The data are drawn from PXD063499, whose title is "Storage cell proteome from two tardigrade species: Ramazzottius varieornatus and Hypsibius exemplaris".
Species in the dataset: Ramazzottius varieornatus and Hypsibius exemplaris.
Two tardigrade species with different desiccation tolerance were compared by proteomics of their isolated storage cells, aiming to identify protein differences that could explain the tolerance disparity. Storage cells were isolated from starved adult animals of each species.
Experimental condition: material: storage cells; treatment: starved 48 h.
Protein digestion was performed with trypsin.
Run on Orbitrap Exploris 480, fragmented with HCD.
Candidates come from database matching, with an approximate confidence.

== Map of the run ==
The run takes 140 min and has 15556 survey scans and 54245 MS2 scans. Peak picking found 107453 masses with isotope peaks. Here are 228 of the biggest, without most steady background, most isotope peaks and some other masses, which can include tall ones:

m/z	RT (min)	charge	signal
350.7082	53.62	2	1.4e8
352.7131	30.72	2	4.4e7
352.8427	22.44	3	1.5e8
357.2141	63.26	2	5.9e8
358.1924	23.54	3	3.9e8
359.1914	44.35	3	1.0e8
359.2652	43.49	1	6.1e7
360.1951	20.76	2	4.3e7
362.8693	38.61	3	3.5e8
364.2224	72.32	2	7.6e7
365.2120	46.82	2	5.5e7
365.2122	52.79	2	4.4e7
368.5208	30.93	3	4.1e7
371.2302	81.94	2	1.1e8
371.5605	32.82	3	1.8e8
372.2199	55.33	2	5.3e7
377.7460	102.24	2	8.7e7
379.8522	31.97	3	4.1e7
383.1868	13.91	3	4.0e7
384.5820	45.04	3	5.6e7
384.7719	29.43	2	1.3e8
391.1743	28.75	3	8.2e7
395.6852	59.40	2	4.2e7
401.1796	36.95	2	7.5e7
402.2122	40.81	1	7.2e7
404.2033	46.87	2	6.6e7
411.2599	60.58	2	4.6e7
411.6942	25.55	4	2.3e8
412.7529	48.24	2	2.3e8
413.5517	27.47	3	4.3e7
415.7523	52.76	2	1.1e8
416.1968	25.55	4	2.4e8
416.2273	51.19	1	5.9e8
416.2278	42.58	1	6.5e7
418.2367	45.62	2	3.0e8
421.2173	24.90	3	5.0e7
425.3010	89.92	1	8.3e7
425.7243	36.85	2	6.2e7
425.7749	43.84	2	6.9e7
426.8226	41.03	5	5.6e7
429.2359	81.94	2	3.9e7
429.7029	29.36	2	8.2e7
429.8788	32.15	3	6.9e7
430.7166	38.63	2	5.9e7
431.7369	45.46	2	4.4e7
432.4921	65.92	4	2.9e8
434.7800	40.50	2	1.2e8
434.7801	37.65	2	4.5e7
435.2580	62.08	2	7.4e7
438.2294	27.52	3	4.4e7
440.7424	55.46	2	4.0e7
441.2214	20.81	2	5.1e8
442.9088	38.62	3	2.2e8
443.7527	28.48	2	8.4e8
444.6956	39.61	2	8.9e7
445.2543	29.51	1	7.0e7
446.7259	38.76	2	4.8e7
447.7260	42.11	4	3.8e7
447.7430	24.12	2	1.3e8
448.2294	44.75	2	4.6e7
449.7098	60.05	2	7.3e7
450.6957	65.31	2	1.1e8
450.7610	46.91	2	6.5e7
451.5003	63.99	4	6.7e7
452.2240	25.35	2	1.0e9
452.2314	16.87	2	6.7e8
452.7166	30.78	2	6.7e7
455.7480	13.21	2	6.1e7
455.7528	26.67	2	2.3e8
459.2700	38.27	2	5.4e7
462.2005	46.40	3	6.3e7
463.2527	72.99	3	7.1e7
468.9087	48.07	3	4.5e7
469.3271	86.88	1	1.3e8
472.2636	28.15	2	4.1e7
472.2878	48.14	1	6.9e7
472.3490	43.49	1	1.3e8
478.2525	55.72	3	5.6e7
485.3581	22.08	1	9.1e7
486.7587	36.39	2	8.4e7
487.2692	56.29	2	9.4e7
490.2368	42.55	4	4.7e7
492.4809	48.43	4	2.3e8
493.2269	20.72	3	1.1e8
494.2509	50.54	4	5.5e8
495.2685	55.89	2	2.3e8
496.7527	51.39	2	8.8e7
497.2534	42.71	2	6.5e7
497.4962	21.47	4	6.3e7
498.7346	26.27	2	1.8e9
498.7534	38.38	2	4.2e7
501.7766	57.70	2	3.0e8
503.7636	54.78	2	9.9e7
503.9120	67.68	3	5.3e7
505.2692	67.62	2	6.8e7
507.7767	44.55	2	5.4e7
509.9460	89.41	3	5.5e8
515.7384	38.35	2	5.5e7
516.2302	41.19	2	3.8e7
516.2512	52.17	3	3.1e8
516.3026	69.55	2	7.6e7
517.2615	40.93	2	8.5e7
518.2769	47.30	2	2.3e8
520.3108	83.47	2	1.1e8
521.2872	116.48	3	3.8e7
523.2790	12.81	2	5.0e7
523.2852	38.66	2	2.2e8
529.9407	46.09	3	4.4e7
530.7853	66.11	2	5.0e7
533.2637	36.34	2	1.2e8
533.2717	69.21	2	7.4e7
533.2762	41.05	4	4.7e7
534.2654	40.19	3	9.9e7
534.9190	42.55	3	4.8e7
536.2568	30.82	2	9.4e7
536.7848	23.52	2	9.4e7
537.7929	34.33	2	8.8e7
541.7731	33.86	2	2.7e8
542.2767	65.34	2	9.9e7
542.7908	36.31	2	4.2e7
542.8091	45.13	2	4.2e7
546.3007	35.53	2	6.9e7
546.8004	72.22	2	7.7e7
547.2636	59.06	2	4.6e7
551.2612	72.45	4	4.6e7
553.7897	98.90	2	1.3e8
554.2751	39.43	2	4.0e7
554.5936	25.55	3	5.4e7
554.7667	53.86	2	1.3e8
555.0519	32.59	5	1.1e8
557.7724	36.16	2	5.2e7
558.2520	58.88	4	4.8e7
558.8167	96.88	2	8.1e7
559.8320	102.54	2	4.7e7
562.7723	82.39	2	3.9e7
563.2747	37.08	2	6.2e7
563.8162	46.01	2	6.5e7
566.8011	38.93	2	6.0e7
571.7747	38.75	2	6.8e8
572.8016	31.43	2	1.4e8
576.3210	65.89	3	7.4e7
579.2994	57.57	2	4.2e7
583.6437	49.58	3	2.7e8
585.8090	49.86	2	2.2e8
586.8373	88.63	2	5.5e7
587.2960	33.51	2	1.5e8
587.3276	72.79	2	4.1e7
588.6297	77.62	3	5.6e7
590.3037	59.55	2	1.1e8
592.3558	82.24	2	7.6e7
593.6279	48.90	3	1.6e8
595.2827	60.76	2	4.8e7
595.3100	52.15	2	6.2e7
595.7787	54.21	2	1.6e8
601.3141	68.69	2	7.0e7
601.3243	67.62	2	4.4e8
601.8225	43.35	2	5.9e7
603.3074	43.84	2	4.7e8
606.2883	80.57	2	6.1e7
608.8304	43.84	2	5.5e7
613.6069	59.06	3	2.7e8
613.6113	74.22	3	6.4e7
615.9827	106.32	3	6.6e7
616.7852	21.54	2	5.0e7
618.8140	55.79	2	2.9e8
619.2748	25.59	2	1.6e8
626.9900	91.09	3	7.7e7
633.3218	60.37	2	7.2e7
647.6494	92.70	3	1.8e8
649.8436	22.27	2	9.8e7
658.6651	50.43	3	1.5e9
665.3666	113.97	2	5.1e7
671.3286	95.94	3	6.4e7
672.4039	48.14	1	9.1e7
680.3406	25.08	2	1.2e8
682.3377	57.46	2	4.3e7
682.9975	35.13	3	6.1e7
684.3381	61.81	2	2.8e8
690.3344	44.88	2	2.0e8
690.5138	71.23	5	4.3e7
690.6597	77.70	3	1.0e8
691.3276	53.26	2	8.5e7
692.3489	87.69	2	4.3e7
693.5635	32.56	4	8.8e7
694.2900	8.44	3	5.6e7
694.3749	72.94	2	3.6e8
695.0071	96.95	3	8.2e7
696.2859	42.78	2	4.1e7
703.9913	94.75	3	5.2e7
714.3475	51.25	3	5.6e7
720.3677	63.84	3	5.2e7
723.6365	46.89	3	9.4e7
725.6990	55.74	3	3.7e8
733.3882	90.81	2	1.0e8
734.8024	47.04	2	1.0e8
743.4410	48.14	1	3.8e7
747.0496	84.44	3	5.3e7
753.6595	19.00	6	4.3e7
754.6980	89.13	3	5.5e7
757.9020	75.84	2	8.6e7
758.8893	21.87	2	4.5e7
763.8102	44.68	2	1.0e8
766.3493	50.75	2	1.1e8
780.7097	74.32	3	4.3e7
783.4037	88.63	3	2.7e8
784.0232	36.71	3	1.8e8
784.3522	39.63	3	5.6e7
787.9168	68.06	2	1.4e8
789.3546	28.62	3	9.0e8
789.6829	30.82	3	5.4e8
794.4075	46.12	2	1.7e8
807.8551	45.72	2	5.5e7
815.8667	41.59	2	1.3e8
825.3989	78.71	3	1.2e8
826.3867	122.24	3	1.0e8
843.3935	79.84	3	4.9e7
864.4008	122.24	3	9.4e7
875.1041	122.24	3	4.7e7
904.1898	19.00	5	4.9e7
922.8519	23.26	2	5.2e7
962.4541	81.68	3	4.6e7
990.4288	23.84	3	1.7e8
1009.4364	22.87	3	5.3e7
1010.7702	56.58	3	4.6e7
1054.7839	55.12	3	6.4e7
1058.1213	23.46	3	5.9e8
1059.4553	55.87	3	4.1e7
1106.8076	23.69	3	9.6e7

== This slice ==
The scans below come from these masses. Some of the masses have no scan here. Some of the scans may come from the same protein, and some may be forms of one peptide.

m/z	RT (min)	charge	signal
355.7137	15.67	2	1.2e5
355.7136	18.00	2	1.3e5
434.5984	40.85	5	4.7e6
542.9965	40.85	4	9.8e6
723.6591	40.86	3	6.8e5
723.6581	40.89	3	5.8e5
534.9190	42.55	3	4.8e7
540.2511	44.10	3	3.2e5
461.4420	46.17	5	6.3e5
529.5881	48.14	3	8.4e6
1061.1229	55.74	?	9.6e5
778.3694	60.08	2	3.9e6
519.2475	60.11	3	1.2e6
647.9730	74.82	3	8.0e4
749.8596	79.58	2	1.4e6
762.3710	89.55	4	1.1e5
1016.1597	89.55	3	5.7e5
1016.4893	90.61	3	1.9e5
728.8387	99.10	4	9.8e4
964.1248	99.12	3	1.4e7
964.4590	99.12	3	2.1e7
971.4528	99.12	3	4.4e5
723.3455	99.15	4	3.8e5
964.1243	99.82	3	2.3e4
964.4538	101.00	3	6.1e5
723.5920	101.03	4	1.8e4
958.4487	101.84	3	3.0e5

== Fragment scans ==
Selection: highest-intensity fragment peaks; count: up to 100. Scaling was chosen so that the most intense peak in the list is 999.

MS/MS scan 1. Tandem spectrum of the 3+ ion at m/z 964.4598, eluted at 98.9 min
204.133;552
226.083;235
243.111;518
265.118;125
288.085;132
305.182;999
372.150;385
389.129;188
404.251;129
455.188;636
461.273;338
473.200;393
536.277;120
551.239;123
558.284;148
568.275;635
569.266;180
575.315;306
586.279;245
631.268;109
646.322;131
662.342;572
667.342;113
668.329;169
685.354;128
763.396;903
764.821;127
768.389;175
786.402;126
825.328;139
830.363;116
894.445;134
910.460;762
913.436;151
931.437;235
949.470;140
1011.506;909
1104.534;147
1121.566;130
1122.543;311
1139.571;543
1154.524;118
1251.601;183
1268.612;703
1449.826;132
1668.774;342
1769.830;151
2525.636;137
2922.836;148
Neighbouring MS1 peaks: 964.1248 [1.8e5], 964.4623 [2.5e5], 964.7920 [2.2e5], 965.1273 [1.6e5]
Proposed peptide: NQETIVTYTATGDDLEQTFTSNGVTGK isolated at M+1
Reliability: very high
Lower-ranked matches: -
Identified fragments: {"y2": 204.133, "y3": 305.182, "y4": 404.251, "y5": 461.273, "y6": 575.315, "y7": 662.342, "y8": 763.396, "y9": 910.460, "y10": 1011.506, "y11": 1139.571, "y12": 1268.612, "y16": 1668.774, "y17": 1769.830, "b2": 243.111, "b3": 372.150, "b4": 473.200, "b5": 586.279, "b6": 685.354, "b7": 786.402, "b8": 949.470, "b10": 1121.566, "y6-NH3": 558.284, "y11-NH3": 1122.543, "y12-NH3": 1251.601, "b2-NH3": 226.083, "b4-H2O": 455.188, "b5-H2O": 568.275, "b5-NH3": 569.266, "b6-H2O": 667.342, "b6-NH3": 668.329, "b7-H2O": 768.389, "b10-NH3": 1104.534, "internal-TY": 265.118, "internal-GDD": 288.085, "internal-TGDD": 389.129}

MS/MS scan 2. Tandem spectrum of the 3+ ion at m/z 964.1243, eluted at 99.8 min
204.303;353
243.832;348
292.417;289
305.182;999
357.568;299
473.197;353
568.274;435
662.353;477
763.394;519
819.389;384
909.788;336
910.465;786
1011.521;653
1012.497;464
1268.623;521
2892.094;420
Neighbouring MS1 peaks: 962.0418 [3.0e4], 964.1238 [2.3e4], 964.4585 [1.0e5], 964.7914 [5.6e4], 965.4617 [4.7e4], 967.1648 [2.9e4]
Proposed peptide: NQETIVTYTATGDDLEQTFTSNGVTGK
Reliability: high
Lower-ranked matches: -
Identified fragments: {"y3": 305.182, "y7": 662.353, "y8": 763.394, "y9": 910.465, "y10": 1011.521, "y12": 1268.623, "b4": 473.197, "b5-H2O": 568.274}

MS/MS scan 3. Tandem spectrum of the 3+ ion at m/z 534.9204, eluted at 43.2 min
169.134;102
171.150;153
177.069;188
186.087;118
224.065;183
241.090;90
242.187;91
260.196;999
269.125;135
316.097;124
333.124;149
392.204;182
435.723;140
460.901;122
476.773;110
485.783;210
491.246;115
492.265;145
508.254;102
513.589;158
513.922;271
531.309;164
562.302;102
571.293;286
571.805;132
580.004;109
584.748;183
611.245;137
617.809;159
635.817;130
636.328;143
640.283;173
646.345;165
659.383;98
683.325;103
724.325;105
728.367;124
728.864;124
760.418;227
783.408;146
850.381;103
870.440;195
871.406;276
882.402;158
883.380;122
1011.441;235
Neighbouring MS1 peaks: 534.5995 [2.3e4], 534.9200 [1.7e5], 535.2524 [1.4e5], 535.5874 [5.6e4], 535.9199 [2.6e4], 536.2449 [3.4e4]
Proposed peptide: M[Oxidation]GQEGTLSHDGVDLK
Reliability: very high
Lower-ranked matches: -
Identified fragments: {"y2": 260.196, "y5": 531.309, "y6": 646.345, "y7": 783.408, "y7++": 392.204, "y8": 870.440, "y8++": 435.723, "y9++": 492.265, "y11++": 571.293, "y12++": 635.817, "y14++": 728.367, "b3": 333.124, "y2-H2O": 242.187, "y11-H2O++": 562.302, "b3-CH4SO": 269.125, "b3-NH3": 316.097, "a2": 177.069, "p-CH4SO+++": 513.589, "internal-GQ": 186.087, "p-CH4SO+++ 13C": 513.922, "y14++ 13C": 728.864}

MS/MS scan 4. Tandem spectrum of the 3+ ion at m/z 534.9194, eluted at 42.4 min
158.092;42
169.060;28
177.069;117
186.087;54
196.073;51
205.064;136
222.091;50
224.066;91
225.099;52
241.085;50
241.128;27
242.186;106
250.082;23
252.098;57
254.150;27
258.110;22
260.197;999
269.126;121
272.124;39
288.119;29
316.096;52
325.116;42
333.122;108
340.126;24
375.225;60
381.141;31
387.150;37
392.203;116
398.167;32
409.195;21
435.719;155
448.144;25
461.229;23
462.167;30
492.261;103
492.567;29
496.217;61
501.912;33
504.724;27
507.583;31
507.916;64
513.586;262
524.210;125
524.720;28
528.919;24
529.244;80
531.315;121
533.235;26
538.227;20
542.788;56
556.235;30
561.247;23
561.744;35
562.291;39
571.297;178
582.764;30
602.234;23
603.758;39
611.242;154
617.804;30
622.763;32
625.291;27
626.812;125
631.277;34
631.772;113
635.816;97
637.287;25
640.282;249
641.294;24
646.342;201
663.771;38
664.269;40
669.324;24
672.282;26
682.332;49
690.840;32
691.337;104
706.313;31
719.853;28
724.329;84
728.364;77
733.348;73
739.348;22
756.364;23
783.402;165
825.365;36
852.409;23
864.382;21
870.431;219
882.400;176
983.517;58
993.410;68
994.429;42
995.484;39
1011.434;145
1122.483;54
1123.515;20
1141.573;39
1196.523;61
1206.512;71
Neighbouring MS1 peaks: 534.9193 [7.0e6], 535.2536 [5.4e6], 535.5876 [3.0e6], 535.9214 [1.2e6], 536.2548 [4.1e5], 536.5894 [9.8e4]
Same precursor as scan 3. Shared peaks include scan 3's y7, y7++, y8, y8++, y9++, y11++, y12++ and y14++.
Proposed peptide: M[Oxidation]GQEGTLSHDGVDLK
Reliability: very high
Lower-ranked matches: -
Identified fragments: {"y2": 260.197, "y3": 375.225, "y5": 531.315, "y6": 646.342, "y7": 783.402, "y7++": 392.203, "y8": 870.431, "y8++": 435.719, "y9": 983.517, "y9++": 492.261, "y10++": 542.788, "y11++": 571.297, "y12++": 635.816, "y14++": 728.364, "b2": 205.064, "b3": 333.122, "b4": 462.167, "b13++": 672.282, "y2-H2O": 242.186, "y11-H2O++": 562.291, "y12-H2O++": 626.812, "y13-H2O++": 690.840, "y13-NH3++": 691.337, "y14-NH3++": 719.853, "b3-CH4SO": 269.126, "b3-NH3": 316.096, "b4-CH4SO": 398.167, "b6-CH4SO": 556.235, "b7-CH4SO": 669.324, "b13-NH3++": 663.771, "a2": 177.069, "p-CH4SO+++": 513.586, "p-H2O+++": 528.919, "p-NH3+++": 529.244, "internal-GQ-CO": 158.092, "internal-GQ": 186.087, "internal-SH": 225.099, "internal-QE": 258.110, "internal-DGV": 272.124, "internal-EGT": 288.119, "internal-SHD": 340.126, "internal-DGVD": 387.150, "b13-NH3++ 13C": 664.269}

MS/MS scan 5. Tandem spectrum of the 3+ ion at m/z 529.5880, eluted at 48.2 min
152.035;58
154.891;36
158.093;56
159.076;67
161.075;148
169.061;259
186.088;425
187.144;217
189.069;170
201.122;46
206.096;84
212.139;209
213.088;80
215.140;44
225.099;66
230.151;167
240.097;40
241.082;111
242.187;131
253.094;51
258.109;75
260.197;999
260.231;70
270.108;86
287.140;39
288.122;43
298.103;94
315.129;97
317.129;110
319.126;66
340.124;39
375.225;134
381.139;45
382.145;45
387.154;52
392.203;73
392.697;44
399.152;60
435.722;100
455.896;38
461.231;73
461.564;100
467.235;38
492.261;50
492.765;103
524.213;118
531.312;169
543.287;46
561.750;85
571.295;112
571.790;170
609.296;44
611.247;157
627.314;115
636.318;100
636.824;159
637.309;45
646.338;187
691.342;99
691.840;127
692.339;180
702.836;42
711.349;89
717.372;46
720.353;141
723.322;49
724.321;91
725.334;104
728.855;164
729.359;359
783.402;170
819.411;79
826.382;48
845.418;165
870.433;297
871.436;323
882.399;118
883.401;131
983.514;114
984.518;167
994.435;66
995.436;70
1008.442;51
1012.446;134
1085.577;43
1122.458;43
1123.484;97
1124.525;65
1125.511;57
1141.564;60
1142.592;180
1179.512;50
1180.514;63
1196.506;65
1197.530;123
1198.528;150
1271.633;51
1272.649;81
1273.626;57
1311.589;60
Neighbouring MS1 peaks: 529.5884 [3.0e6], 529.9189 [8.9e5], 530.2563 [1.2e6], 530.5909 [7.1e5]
Compared with scan 4, this peptide measures about 15.99 Da lighter. The peaks in common include scan 4's y6, y7, y7++, y8, y8++, y9, y9++ and y11++. Shifted by that mass: scan 4's b2 to 189.069, b3 to 317.129.
Proposed peptide: MGQEGTLSHDGVDLK
Reliability: very high
Lower-ranked matches: -
Identified fragments: {"y2": 260.197, "y3": 375.225, "y5": 531.312, "y6": 646.338, "y7": 783.402, "y7++": 392.203, "y8": 870.433, "y8++": 435.722, "y9": 983.514, "y9++": 492.261, "y11++": 571.295, "b2": 189.069, "b3": 317.129, "y2-H2O": 242.187, "y12-NH3++": 627.314, "y13-NH3++": 691.342, "a2": 161.075, "internal-GQE": 315.129, "internal-SHD": 340.124, "internal-DGVD": 387.154, "y13-NH3++ 13C": 691.840, "y13-NH3++ 13C2": 692.339, "y8 13C": 871.436}

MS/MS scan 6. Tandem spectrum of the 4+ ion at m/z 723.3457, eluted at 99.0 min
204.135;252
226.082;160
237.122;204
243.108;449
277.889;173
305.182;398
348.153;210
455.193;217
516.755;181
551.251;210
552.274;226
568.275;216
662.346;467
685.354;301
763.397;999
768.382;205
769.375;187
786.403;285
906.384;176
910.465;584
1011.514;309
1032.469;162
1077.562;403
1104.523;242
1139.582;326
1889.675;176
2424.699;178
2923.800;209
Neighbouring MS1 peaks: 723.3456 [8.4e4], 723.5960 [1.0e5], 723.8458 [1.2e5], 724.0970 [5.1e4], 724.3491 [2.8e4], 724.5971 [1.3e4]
The same neutral mass as scan 2, at another charge. Shared peaks include that scan's y3, y7, y8, y9 and y10.
Proposed peptide: NQETIVTYTATGDDLEQTFTSNGVTGK
Reliability: high
Lower-ranked matches: -
Identified fragments: {"y2": 204.135, "y3": 305.182, "y7": 662.346, "y8": 763.397, "y9": 910.465, "y10": 1011.514, "y11": 1139.582, "b2": 243.108, "b6": 685.354, "b7": 786.403, "b2-NH3": 226.082, "b4-H2O": 455.193, "b5-H2O": 568.275, "b7-NH3": 769.375, "b10-NH3": 1104.523}

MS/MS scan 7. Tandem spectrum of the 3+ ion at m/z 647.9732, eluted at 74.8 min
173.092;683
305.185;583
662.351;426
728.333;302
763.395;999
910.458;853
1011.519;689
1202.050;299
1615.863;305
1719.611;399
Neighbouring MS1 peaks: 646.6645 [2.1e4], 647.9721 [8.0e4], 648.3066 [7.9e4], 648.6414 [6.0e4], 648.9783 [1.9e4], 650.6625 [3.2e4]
Relative to scan 2, this peptide measures about 948.45 Da lighter. Shared peaks include that scan's y3, y7, y8, y9 and y10.
Proposed peptide: TATGDDLEQTFTSNGVTGK
Reliability: high
Lower-ranked matches: -
Identified fragments: {"y3": 305.185, "y7": 662.351, "y8": 763.395, "y9": 910.458, "y10": 1011.519, "b2": 173.092}

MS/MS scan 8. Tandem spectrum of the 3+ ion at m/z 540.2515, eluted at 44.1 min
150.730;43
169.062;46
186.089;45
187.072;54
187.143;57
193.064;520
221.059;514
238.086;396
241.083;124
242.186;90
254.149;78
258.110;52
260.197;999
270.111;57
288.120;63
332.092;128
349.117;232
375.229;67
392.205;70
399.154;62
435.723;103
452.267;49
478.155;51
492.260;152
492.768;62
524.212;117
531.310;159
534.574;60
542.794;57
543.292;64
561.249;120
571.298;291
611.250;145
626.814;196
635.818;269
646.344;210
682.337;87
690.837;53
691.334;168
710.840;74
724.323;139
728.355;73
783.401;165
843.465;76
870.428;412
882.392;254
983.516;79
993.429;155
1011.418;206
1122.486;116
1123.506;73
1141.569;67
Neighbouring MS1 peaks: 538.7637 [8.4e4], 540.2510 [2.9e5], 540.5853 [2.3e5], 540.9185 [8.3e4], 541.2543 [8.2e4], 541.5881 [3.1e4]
Compared with scan 5, this peptide measures about 31.99 Da heavier. The peaks in common include scan 5's y6, y7, y7++, y8, y8++, y9, y9++ and y11++. Moved by the same mass: that scan's b2 to 221.059, b3 to 349.117.
Proposed peptide: M[Dioxidation]GQEGTLSHDGVDLK
Reliability: high
Lower-ranked matches: -
Identified fragments: {"y2": 260.197, "y3": 375.229, "y5": 531.310, "y6": 646.344, "y7": 783.401, "y7++": 392.205, "y8": 870.428, "y8++": 435.723, "y9": 983.516, "y9++": 492.260, "y10++": 542.794, "y11": 1141.569, "y11++": 571.298, "y12++": 635.818, "y14++": 728.355, "b2": 221.059, "b3": 349.117, "b4": 478.155, "y2-H2O": 242.186, "y12-H2O++": 626.814, "y13-H2O++": 690.837, "y13-NH3++": 691.334, "b3-NH3": 332.092, "a2": 193.064, "p-NH3+++": 534.574, "internal-EG-H2O": 169.062, "internal-GQ": 186.089, "internal-EG": 187.072, "internal-QE": 258.110, "internal-EGT-H2O": 270.111, "internal-EGT": 288.120, "y10++ 13C": 543.292}

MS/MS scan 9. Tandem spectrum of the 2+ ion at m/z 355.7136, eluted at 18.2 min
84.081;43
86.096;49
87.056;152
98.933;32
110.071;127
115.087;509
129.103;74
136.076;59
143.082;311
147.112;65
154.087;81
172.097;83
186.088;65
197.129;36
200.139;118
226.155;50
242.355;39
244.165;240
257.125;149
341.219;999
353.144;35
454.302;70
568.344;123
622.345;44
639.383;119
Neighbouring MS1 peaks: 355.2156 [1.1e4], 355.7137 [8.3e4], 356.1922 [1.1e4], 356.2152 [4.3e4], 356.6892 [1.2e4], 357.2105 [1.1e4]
Proposed peptide: AANIPPK
Reliability: very high
Lower-ranked matches: -
Identified fragments: {"y1": 147.112, "y2": 244.165, "y3": 341.219, "y4": 454.302, "y5": 568.344, "y6": 639.383, "b2": 143.082, "b3": 257.125, "y1-H2O": 129.103, "y2-H2O": 226.155, "a2": 115.087, "internal-AN": 186.088, "immonium K-NH3": 84.081, "immonium L/I": 86.096, "immonium N": 87.056}

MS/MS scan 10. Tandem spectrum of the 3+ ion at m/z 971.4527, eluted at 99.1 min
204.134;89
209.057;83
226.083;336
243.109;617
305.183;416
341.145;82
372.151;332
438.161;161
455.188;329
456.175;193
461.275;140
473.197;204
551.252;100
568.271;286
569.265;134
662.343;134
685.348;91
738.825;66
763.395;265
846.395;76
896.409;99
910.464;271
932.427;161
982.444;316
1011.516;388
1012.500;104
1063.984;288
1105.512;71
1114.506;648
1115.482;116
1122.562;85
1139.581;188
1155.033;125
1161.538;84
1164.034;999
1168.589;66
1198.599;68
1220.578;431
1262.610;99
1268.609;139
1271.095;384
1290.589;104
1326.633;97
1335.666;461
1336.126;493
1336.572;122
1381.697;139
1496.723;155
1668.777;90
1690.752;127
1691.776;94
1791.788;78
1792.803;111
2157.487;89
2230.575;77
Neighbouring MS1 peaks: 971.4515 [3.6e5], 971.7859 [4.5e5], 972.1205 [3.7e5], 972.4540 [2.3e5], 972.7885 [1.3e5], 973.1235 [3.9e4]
Against scan 6, the neutral mass is about 21.98 Da heavier. Shared peaks include that scan's b6, y2, y3, y7, y8, y9, y10 and y11.
Proposed peptide: NQETIVTYTATGDDLEQTFTSNGVTGK and a sodium ion in place of a proton (+21.982 Da), position not fixed by the fragments
Reliability: high
Lower-ranked matches: -
Identified fragments: {"y2": 204.134, "y3": 305.183, "y5": 461.275, "y7": 662.343, "y8": 763.395, "y9": 910.464, "y10": 1011.516, "y11": 1139.581, "y12": 1268.609, "y13": 1381.697, "y14": 1496.723, "y16": 1690.752, "y17": 1791.788, "y17++": 896.409, "y19++": 982.444, "y20++": 1063.984, "y21++": 1114.506, "y22++": 1164.034, "y23++": 1220.578, "y24++": 1271.095, "b2": 243.109, "b3": 372.151, "b4": 473.197, "b6": 685.348, "y21-H2O++": 1105.512, "y22-H2O++": 1155.033, "y25-H2O++": 1326.633, "b2-NH3": 226.083, "b4-H2O": 455.188, "b4-NH3": 456.175, "b5-H2O": 568.271, "b5-NH3": 569.265, "b8-NH3": 932.427, "y17 13C": 1792.803}

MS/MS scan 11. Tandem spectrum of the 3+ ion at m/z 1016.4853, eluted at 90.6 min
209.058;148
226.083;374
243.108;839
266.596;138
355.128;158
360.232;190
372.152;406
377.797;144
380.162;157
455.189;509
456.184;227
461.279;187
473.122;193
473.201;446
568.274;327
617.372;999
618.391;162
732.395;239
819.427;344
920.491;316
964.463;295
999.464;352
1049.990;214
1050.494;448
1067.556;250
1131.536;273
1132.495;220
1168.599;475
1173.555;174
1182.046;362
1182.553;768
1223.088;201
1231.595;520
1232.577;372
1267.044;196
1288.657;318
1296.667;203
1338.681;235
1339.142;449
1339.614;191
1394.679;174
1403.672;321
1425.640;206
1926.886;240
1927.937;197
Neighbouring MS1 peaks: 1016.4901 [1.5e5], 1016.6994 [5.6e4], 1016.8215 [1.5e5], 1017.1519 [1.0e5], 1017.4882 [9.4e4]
Against scan 6, this peptide measures about 157.08 Da heavier. Shared peaks include scan 6's b2. Moved by the same mass: that scan's y7 to 819.427 (y8 here), y8 to 920.491 (y9 here), y9 to 1067.556 (y10 here), y10 to 1168.599 (y11 here), y11 to 1296.667 (y12 here).
Proposed peptide: NQETIVTYTATGDDLEQTFTSN[Deamidated]GVTGKR
Reliability: very high
Lower-ranked matches: -
Identified fragments: {"y3": 360.232, "y4": 461.279, "y6": 617.372, "y7": 732.395, "y8": 819.427, "y9": 920.491, "y10": 1067.556, "y11": 1168.599, "y12": 1296.667, "y18": 1926.886, "y19++": 999.464, "y20++": 1049.990, "y21++": 1131.536, "y22++": 1182.046, "y23++": 1231.595, "b2": 243.108, "b3": 372.152, "b4": 473.201, "b9": 1050.494, "y22-NH3++": 1173.555, "y23-NH3++": 1223.088, "y26-NH3++": 1394.679, "b2-NH3": 226.083, "b3-NH3": 355.128, "b4-H2O": 455.189, "b5-H2O": 568.274, "y22++ 13C": 1182.553}

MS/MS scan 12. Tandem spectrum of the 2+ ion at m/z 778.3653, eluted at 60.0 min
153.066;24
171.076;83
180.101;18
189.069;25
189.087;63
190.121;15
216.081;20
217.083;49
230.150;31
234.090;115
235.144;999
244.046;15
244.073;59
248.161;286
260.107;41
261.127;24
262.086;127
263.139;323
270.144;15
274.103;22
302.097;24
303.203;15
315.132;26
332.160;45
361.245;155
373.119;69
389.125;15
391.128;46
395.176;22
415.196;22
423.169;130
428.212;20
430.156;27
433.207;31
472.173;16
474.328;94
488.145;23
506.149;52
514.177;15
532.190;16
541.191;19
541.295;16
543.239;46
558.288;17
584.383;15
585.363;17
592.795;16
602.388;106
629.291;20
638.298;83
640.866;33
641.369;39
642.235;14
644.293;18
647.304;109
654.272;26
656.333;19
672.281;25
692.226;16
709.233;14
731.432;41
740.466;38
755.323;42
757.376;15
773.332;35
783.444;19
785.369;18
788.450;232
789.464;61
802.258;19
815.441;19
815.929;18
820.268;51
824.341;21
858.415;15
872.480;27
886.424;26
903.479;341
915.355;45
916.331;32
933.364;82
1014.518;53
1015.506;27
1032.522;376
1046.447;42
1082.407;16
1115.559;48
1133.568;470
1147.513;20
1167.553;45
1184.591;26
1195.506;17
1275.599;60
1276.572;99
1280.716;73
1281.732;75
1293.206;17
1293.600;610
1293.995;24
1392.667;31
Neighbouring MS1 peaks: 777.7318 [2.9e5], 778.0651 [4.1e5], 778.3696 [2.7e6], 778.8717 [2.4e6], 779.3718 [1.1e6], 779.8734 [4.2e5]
Proposed peptide: YVC[Carbamidomethyl]TEDGEQLITK
Reliability: high
Lower-ranked matches: -
Identified fragments: {"y2": 248.161, "y3": 361.245, "y4": 474.328, "y5": 602.388, "y6": 731.432, "y7": 788.450, "y8": 903.479, "y9": 1032.522, "y10": 1133.568, "y11": 1293.600, "y11++": 647.304, "y12": 1392.667, "b2": 263.139, "b3": 423.169, "b9": 1082.407, "y2-H2O": 230.150, "y5-NH3": 585.363, "y9-H2O": 1014.518, "y10-H2O": 1115.559, "y10-H2O++": 558.288, "y11-H2O": 1275.599, "y11-NH3": 1276.572, "y11-H2O++": 638.298, "a2": 235.144, "a3": 395.176, "internal-C[Carbamidomethyl]T-CO": 234.090, "internal-C[Carbamidomethyl]T-H2O": 244.073, "internal-VC[Carbamidomethyl]": 260.107, "internal-C[Carbamidomethyl]T": 262.086, "internal-EDG": 302.097, "internal-GEQ": 315.132, "internal-C[Carbamidomethyl]TE-H2O": 373.119, "internal-C[Carbamidomethyl]TE": 391.128, "internal-GEQL": 428.212, "internal-DGEQ": 430.156}

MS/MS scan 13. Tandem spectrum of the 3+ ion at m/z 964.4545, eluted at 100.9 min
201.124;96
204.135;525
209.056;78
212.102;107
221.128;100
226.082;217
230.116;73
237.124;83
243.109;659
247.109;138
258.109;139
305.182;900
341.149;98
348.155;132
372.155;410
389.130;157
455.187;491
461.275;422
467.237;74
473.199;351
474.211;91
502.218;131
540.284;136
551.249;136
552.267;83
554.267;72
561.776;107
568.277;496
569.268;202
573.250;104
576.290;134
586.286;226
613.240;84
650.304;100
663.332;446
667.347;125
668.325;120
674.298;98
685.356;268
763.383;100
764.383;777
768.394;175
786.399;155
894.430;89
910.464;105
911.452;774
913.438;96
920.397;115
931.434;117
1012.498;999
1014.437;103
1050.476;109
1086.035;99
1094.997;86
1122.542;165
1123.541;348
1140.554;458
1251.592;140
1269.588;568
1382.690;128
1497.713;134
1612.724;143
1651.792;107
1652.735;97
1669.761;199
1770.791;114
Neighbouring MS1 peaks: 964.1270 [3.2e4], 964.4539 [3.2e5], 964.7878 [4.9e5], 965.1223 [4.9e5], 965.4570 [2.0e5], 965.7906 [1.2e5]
Against scan 6, the neutral mass is about 0.99 Da heavier. Shared peaks include scan 6's b2, b6, b7, y2 and y3. Moved by the same mass: that scan's y7 to 663.332, y8 to 764.383, y9 to 911.452, y10 to 1012.498, y11 to 1140.554.
Proposed peptide: NQETIVTYTATGDDLEQTFTSN[Deamidated]GVTGK
Reliability: very high
Lower-ranked matches: -
Identified fragments: {"y2": 204.135, "y3": 305.182, "y5": 461.275, "y6": 576.290, "y7": 663.332, "y8": 764.383, "y9": 911.452, "y10": 1012.498, "y11": 1140.554, "y12": 1269.588, "y13": 1382.690, "y14": 1497.713, "y15": 1612.724, "y16": 1669.761, "y17": 1770.791, "b2": 243.109, "b3": 372.155, "b4": 473.199, "b5": 586.286, "b6": 685.356, "b7": 786.399, "y9-NH3": 894.430, "y11-H2O": 1122.542, "y11-NH3": 1123.541, "y11-H2O++": 561.776, "y12-H2O": 1251.592, "y16-NH3": 1652.735, "y21-H2O++": 1094.997, "b2-NH3": 226.082, "b4-H2O": 455.187, "b5-H2O": 568.277, "b6-H2O": 667.347, "b6-NH3": 668.325, "b7-H2O": 768.394, "b8-H2O": 931.434, "internal-VT": 201.124, "internal-QT-H2O": 212.102, "internal-QT": 230.116, "internal-QE": 258.109, "internal-TGDD": 389.130}

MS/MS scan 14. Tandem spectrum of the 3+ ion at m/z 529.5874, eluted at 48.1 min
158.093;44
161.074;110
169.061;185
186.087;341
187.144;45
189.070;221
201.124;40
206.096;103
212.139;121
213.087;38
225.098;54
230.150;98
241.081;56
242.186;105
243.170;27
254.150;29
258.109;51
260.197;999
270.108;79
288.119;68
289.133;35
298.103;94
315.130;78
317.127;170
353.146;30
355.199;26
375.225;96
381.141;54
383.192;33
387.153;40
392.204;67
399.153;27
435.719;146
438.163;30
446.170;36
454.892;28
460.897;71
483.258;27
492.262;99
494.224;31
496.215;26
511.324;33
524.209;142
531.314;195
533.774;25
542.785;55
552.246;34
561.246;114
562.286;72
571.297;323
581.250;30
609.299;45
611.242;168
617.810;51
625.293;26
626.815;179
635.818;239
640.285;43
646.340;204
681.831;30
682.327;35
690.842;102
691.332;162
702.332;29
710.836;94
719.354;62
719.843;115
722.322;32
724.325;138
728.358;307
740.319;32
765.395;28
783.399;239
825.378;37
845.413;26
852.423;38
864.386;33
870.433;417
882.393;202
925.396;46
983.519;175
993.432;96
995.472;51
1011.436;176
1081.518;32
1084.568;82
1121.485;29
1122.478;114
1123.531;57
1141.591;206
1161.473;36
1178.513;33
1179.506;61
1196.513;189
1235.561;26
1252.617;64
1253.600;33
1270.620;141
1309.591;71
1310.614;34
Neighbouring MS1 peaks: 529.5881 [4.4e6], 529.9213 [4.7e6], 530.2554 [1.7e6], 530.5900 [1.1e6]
Same precursor as scan 5 and at about the same time. The peaks in common include scan 5's y6, y7, y7++, y8, y8++, y9, y9++ and y11++.
Proposed peptide: MGQEGTLSHDGVDLK
Reliability: very high
Lower-ranked matches: -
Identified fragments: {"y2": 260.197, "y3": 375.225, "y5": 531.314, "y6": 646.340, "y7": 783.399, "y7++": 392.204, "y8": 870.433, "y8++": 435.719, "y9": 983.519, "y9++": 492.262, "y10": 1084.568, "y10++": 542.785, "y11": 1141.591, "y11++": 571.297, "y12": 1270.620, "y12++": 635.818, "y14++": 728.358, "b2": 189.070, "b3": 317.127, "b4": 446.170, "y2-H2O": 242.186, "y2-NH3": 243.170, "y7-H2O": 765.395, "y8-H2O": 852.423, "y9-H2O++": 483.258, "y11-H2O++": 562.286, "y12-H2O": 1252.617, "y12-NH3": 1253.600, "y12-H2O++": 626.815, "y13-H2O++": 690.842, "y13-NH3++": 691.332, "y14-H2O++": 719.354, "y14-NH3++": 719.843, "a2": 161.074, "a3": 289.133, "internal-GQ-CO": 158.093, "internal-GQ": 186.087, "internal-LS": 201.124, "internal-SH": 225.098, "internal-QE": 258.109, "internal-EGT-H2O": 270.108, "internal-EGT": 288.119, "internal-GQE": 315.130, "internal-DGVD": 387.153}

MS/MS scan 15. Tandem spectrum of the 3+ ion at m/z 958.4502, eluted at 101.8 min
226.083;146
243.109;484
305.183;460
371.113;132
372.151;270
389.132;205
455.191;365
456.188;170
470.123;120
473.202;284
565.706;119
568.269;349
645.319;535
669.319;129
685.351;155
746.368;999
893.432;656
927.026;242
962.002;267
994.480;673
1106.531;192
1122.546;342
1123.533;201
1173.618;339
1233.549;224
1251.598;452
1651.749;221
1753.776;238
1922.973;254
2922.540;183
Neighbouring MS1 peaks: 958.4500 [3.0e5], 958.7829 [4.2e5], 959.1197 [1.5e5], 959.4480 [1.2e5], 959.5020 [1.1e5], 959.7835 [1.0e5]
Proposed peptide: NQETIVTYTATGDDLEQTFTSN[Ammonia-loss]GVTGK
Reliability: very low
Lower-ranked matches: -
Identified fragments: {"y3": 305.183, "y7": 645.319, "y8": 746.368, "y9": 893.432, "y10": 994.480, "y11": 1122.546, "y12": 1251.598, "y16": 1651.749, "b2": 243.109, "b3": 372.151, "b4": 473.202, "b6": 685.351, "b2-NH3": 226.083, "b4-H2O": 455.191, "b5-H2O": 568.269, "internal-TGDD": 389.132}

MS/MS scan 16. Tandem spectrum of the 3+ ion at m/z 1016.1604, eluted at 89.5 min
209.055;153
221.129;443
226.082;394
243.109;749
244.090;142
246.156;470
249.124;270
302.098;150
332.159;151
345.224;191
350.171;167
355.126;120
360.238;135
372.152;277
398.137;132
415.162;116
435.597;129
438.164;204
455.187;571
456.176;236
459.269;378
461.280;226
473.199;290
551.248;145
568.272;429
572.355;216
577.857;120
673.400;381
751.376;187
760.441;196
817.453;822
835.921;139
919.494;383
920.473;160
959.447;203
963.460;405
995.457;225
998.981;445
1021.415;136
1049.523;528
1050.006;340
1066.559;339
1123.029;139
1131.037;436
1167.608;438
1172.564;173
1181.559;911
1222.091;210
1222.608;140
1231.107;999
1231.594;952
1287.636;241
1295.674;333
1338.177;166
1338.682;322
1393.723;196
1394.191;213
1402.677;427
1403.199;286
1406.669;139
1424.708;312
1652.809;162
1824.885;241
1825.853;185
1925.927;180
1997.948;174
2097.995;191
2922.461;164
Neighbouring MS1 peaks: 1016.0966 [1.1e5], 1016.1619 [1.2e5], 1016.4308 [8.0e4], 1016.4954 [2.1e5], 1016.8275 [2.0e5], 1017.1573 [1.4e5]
Compared with scan 11, the neutral mass is about 0.97 Da lighter. Shared peaks include that scan's b2, b3, b4, y3 and y4. Moved by the same mass, divided by the ion's charge: that scan's y10 to 1066.559, y11 to 1167.608, y12 to 1295.674, y18 to 1925.927, y19++ to 998.981.
Proposed peptide: NQETIVTYTATGDDLEQTFTSNGVTGKR
Reliability: very high
Lower-ranked matches: -
Identified fragments: {"y3": 360.238, "y4": 461.280, "y9": 919.494, "y10": 1066.559, "y11": 1167.608, "y12": 1295.674, "y13": 1424.708, "y15": 1652.809, "y17": 1824.885, "y18": 1925.927, "y18++": 963.460, "y19++": 998.981, "y20": 2097.995, "y20++": 1049.523, "y21++": 1131.037, "y22++": 1181.559, "y23++": 1231.107, "y24++": 1287.636, "y25++": 1338.177, "y26++": 1402.677, "b2": 243.109, "b3": 372.152, "b4": 473.199, "b11": 1222.608, "y22-H2O++": 1172.564, "y23-H2O++": 1222.091, "y26-NH3++": 1394.191, "b2-NH3": 226.082, "b3-NH3": 355.126, "b4-H2O": 455.187, "b4-NH3": 456.176, "b5-H2O": 568.272, "internal-TF-CO": 221.129, "internal-TF": 249.124, "internal-TFT-H2O": 332.159, "internal-TFT": 350.171, "y25++ 13C": 1338.682}

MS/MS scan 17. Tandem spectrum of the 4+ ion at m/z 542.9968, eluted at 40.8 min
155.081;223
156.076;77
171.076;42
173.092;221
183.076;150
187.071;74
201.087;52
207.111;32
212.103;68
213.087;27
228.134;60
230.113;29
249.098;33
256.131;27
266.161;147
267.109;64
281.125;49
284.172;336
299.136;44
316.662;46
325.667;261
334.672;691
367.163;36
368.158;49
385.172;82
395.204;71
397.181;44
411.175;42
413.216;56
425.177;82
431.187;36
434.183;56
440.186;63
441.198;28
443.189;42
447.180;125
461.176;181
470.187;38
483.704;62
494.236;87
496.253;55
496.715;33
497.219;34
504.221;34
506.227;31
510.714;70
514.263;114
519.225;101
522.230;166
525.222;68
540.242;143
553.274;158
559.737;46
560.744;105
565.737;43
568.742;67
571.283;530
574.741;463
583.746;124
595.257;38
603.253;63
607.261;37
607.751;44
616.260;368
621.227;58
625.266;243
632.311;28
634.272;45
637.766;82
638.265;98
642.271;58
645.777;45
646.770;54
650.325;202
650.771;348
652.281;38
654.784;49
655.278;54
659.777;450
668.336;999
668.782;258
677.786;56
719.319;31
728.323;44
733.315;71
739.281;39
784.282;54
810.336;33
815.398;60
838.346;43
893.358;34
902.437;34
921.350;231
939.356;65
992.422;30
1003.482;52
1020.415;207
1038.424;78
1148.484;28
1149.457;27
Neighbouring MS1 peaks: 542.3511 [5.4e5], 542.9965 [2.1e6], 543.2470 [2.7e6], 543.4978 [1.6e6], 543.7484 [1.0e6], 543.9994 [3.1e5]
Proposed peptide: EAGEDHYHVQTSFPGTEHK
Reliability: very high
Lower-ranked matches: -
Identified fragments: {"y2": 284.172, "y3": 413.216, "y3++": 207.111, "y4": 514.263, "y5": 571.283, "y6": 668.336, "y6++": 334.672, "y7": 815.398, "y8": 902.437, "y9": 1003.482, "b2": 201.087, "b8": 939.356, "b8++": 470.187, "b9": 1038.424, "b10++": 583.746, "b11++": 634.272, "b12++": 677.786, "y2-H2O": 266.161, "y3-H2O": 395.204, "y4-H2O": 496.253, "y5-H2O": 553.274, "y6-H2O": 650.325, "y6-H2O++": 325.667, "b2-H2O": 183.076, "b6-H2O": 621.227, "b7-H2O": 784.282, "b8-H2O": 921.350, "b8-H2O++": 461.176, "b9-H2O": 1020.415, "b9-H2O++": 510.714, "b10-H2O": 1148.484, "b10-NH3": 1149.457, "b10-H2O++": 574.741, "b11-H2O++": 625.266, "b12-H2O++": 668.782, "a2": 173.092, "a3": 230.113, "internal-PG": 155.081, "internal-GE": 187.071, "internal-VQ": 228.134, "internal-EH-H2O": 249.098, "internal-PGT": 256.131, "internal-EH": 267.109, "internal-TEH": 368.158, "internal-PGTE": 385.172, "internal-GTEH": 425.177, "internal-PGTEH": 522.230}

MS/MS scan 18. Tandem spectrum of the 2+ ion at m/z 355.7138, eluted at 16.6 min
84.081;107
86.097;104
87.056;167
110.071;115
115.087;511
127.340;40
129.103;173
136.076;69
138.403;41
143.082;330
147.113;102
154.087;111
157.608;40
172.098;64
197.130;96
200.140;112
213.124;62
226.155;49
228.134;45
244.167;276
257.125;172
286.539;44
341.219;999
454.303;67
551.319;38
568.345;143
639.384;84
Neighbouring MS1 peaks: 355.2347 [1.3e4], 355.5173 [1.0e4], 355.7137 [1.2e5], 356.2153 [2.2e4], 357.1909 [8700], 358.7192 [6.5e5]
The same precursor as scan 9, but 2 min earlier. Shared peaks include scan 9's b2, b3, y1, y2, y3, y4, y5 and y6.
Proposed peptide: AANIPPK
Reliability: very high
Lower-ranked matches: -
Identified fragments: {"y1": 147.113, "y2": 244.167, "y3": 341.219, "y4": 454.303, "y5": 568.345, "y6": 639.384, "b2": 143.082, "b3": 257.125, "y1-H2O": 129.103, "y2-H2O": 226.155, "y5-NH3": 551.319, "a2": 115.087, "internal-NI-CO": 200.140, "internal-NI": 228.134, "immonium K-NH3": 84.081, "immonium L/I": 86.097, "immonium N": 87.056}

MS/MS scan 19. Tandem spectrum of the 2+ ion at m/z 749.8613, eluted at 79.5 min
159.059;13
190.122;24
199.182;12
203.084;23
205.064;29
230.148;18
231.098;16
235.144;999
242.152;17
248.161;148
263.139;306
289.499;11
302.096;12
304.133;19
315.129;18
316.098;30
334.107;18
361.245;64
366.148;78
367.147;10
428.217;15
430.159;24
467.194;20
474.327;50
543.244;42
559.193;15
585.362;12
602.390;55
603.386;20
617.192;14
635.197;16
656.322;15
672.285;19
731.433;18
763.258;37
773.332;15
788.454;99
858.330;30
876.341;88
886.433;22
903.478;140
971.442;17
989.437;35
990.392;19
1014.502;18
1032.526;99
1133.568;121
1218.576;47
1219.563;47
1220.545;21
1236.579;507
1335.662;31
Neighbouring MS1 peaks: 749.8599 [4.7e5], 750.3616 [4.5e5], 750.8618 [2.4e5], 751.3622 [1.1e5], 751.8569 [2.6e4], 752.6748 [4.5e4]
Against scan 12, the neutral mass is about 57.01 Da lighter. The peaks in common include that scan's y3, y4, y5, y6, y7, y8, y9 and y10. Moved by the same mass: that scan's y11 to 1236.579, y12 to 1335.662.
Proposed peptide: YVCTEDGEQLITK
Reliability: very high
Lower-ranked matches: -
Identified fragments: {"y2": 248.161, "y3": 361.245, "y4": 474.327, "y5": 602.390, "y6": 731.433, "y7": 788.454, "y8": 903.478, "y9": 1032.526, "y10": 1133.568, "y11": 1236.579, "y12": 1335.662, "b2": 263.139, "b3": 366.148, "b4": 467.194, "y2-H2O": 230.148, "y5-NH3": 585.362, "y9-H2O": 1014.502, "y11-H2O": 1218.576, "y11-NH3": 1219.563, "a2": 235.144, "internal-VC": 203.084, "internal-CT": 205.064, "internal-TE": 231.098, "internal-QL": 242.152, "internal-EDG": 302.096, "internal-VCT": 304.133, "internal-GEQ": 315.129, "internal-CTE-H2O": 316.098, "internal-CTE": 334.107, "internal-GEQL": 428.217, "internal-DGEQ": 430.159}

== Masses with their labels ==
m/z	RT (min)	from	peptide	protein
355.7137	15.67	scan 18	AANIPPK	SAHS4 (A0A1D1UN89)
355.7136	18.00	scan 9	AANIPPK	SAHS4 (A0A1D1UN89)
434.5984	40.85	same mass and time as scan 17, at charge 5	EAGEDHYHVQTSFPGTEHK	SAHS4 (A0A1D1UN89)
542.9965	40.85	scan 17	EAGEDHYHVQTSFPGTEHK	SAHS4 (A0A1D1UN89)
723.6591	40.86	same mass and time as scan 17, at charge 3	EAGEDHYHVQTSFPGTEHK	SAHS4 (A0A1D1UN89)
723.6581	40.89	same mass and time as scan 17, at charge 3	EAGEDHYHVQTSFPGTEHK	SAHS4 (A0A1D1UN89)
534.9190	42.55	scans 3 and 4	M[Oxidation]GQEGTLSHDGVDLK	SAHS4 (A0A1D1UN89)
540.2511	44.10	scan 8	M[Dioxidation]GQEGTLSHDGVDLK	SAHS4 (A0A1D1UN89)
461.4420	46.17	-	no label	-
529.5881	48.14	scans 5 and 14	MGQEGTLSHDGVDLK	SAHS4 (A0A1D1UN89)
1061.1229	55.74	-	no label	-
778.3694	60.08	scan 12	YVC[Carbamidomethyl]TEDGEQLITK	SAHS4 (A0A1D1UN89)
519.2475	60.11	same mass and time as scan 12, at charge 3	YVC[Carbamidomethyl]TEDGEQLITK	SAHS4 (A0A1D1UN89)
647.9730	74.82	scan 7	TATGDDLEQTFTSNGVTGK	SAHS4 (A0A1D1UN89)
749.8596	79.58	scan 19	YVCTEDGEQLITK	SAHS4 (A0A1D1UN89)
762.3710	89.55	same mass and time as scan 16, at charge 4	NQETIVTYTATGDDLEQTFTSNGVTGKR	SAHS4 (A0A1D1UN89)
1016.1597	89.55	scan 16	NQETIVTYTATGDDLEQTFTSNGVTGKR	SAHS4 (A0A1D1UN89)
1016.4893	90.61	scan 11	NQETIVTYTATGDDLEQTFTSN[Deamidated]GVTGKR	SAHS4 (A0A1D1UN89)
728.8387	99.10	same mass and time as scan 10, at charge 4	NQETIVTYTATGDDLEQTFTSNGVTGK with a sodium ion in place of a proton (+21.982 Da); the site is not settled	SAHS4 (A0A1D1UN89)
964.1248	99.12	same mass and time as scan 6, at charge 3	NQETIVTYTATGDDLEQTFTSNGVTGK	SAHS4 (A0A1D1UN89)
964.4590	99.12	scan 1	NQETIVTYTATGDDLEQTFTSNGVTGK isolated at M+1	SAHS4 (A0A1D1UN89)
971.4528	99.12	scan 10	NQETIVTYTATGDDLEQTFTSNGVTGK and a sodium ion in place of a proton (+21.982 Da), position not fixed by the fragments	SAHS4 (A0A1D1UN89)
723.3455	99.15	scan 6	NQETIVTYTATGDDLEQTFTSNGVTGK	SAHS4 (A0A1D1UN89)
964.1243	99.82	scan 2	NQETIVTYTATGDDLEQTFTSNGVTGK	SAHS4 (A0A1D1UN89)
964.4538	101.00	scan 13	NQETIVTYTATGDDLEQTFTSN[Deamidated]GVTGK	SAHS4 (A0A1D1UN89)
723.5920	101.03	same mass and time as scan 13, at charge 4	NQETIVTYTATGDDLEQTFTSN[Deamidated]GVTGK	SAHS4 (A0A1D1UN89)
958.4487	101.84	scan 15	NQETIVTYTATGDDLEQTFTSN[Ammonia-loss]GVTGK (only a guess)	SAHS4 (A0A1D1UN89), if the peptide is right

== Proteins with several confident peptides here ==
- Scans 1, 2, 3, 4, 5, 6, 7, 8, 9, 10, 11, 12, 13, 14, 16, 17, 18 and 19: 7 peptides of SAHS4 (RvY_02365-1, A0A1D1UN89). These scans cover residues 54-60, 78-96, 103-130 and 137-164 of its 171 residues. Scan 15 may belong here too.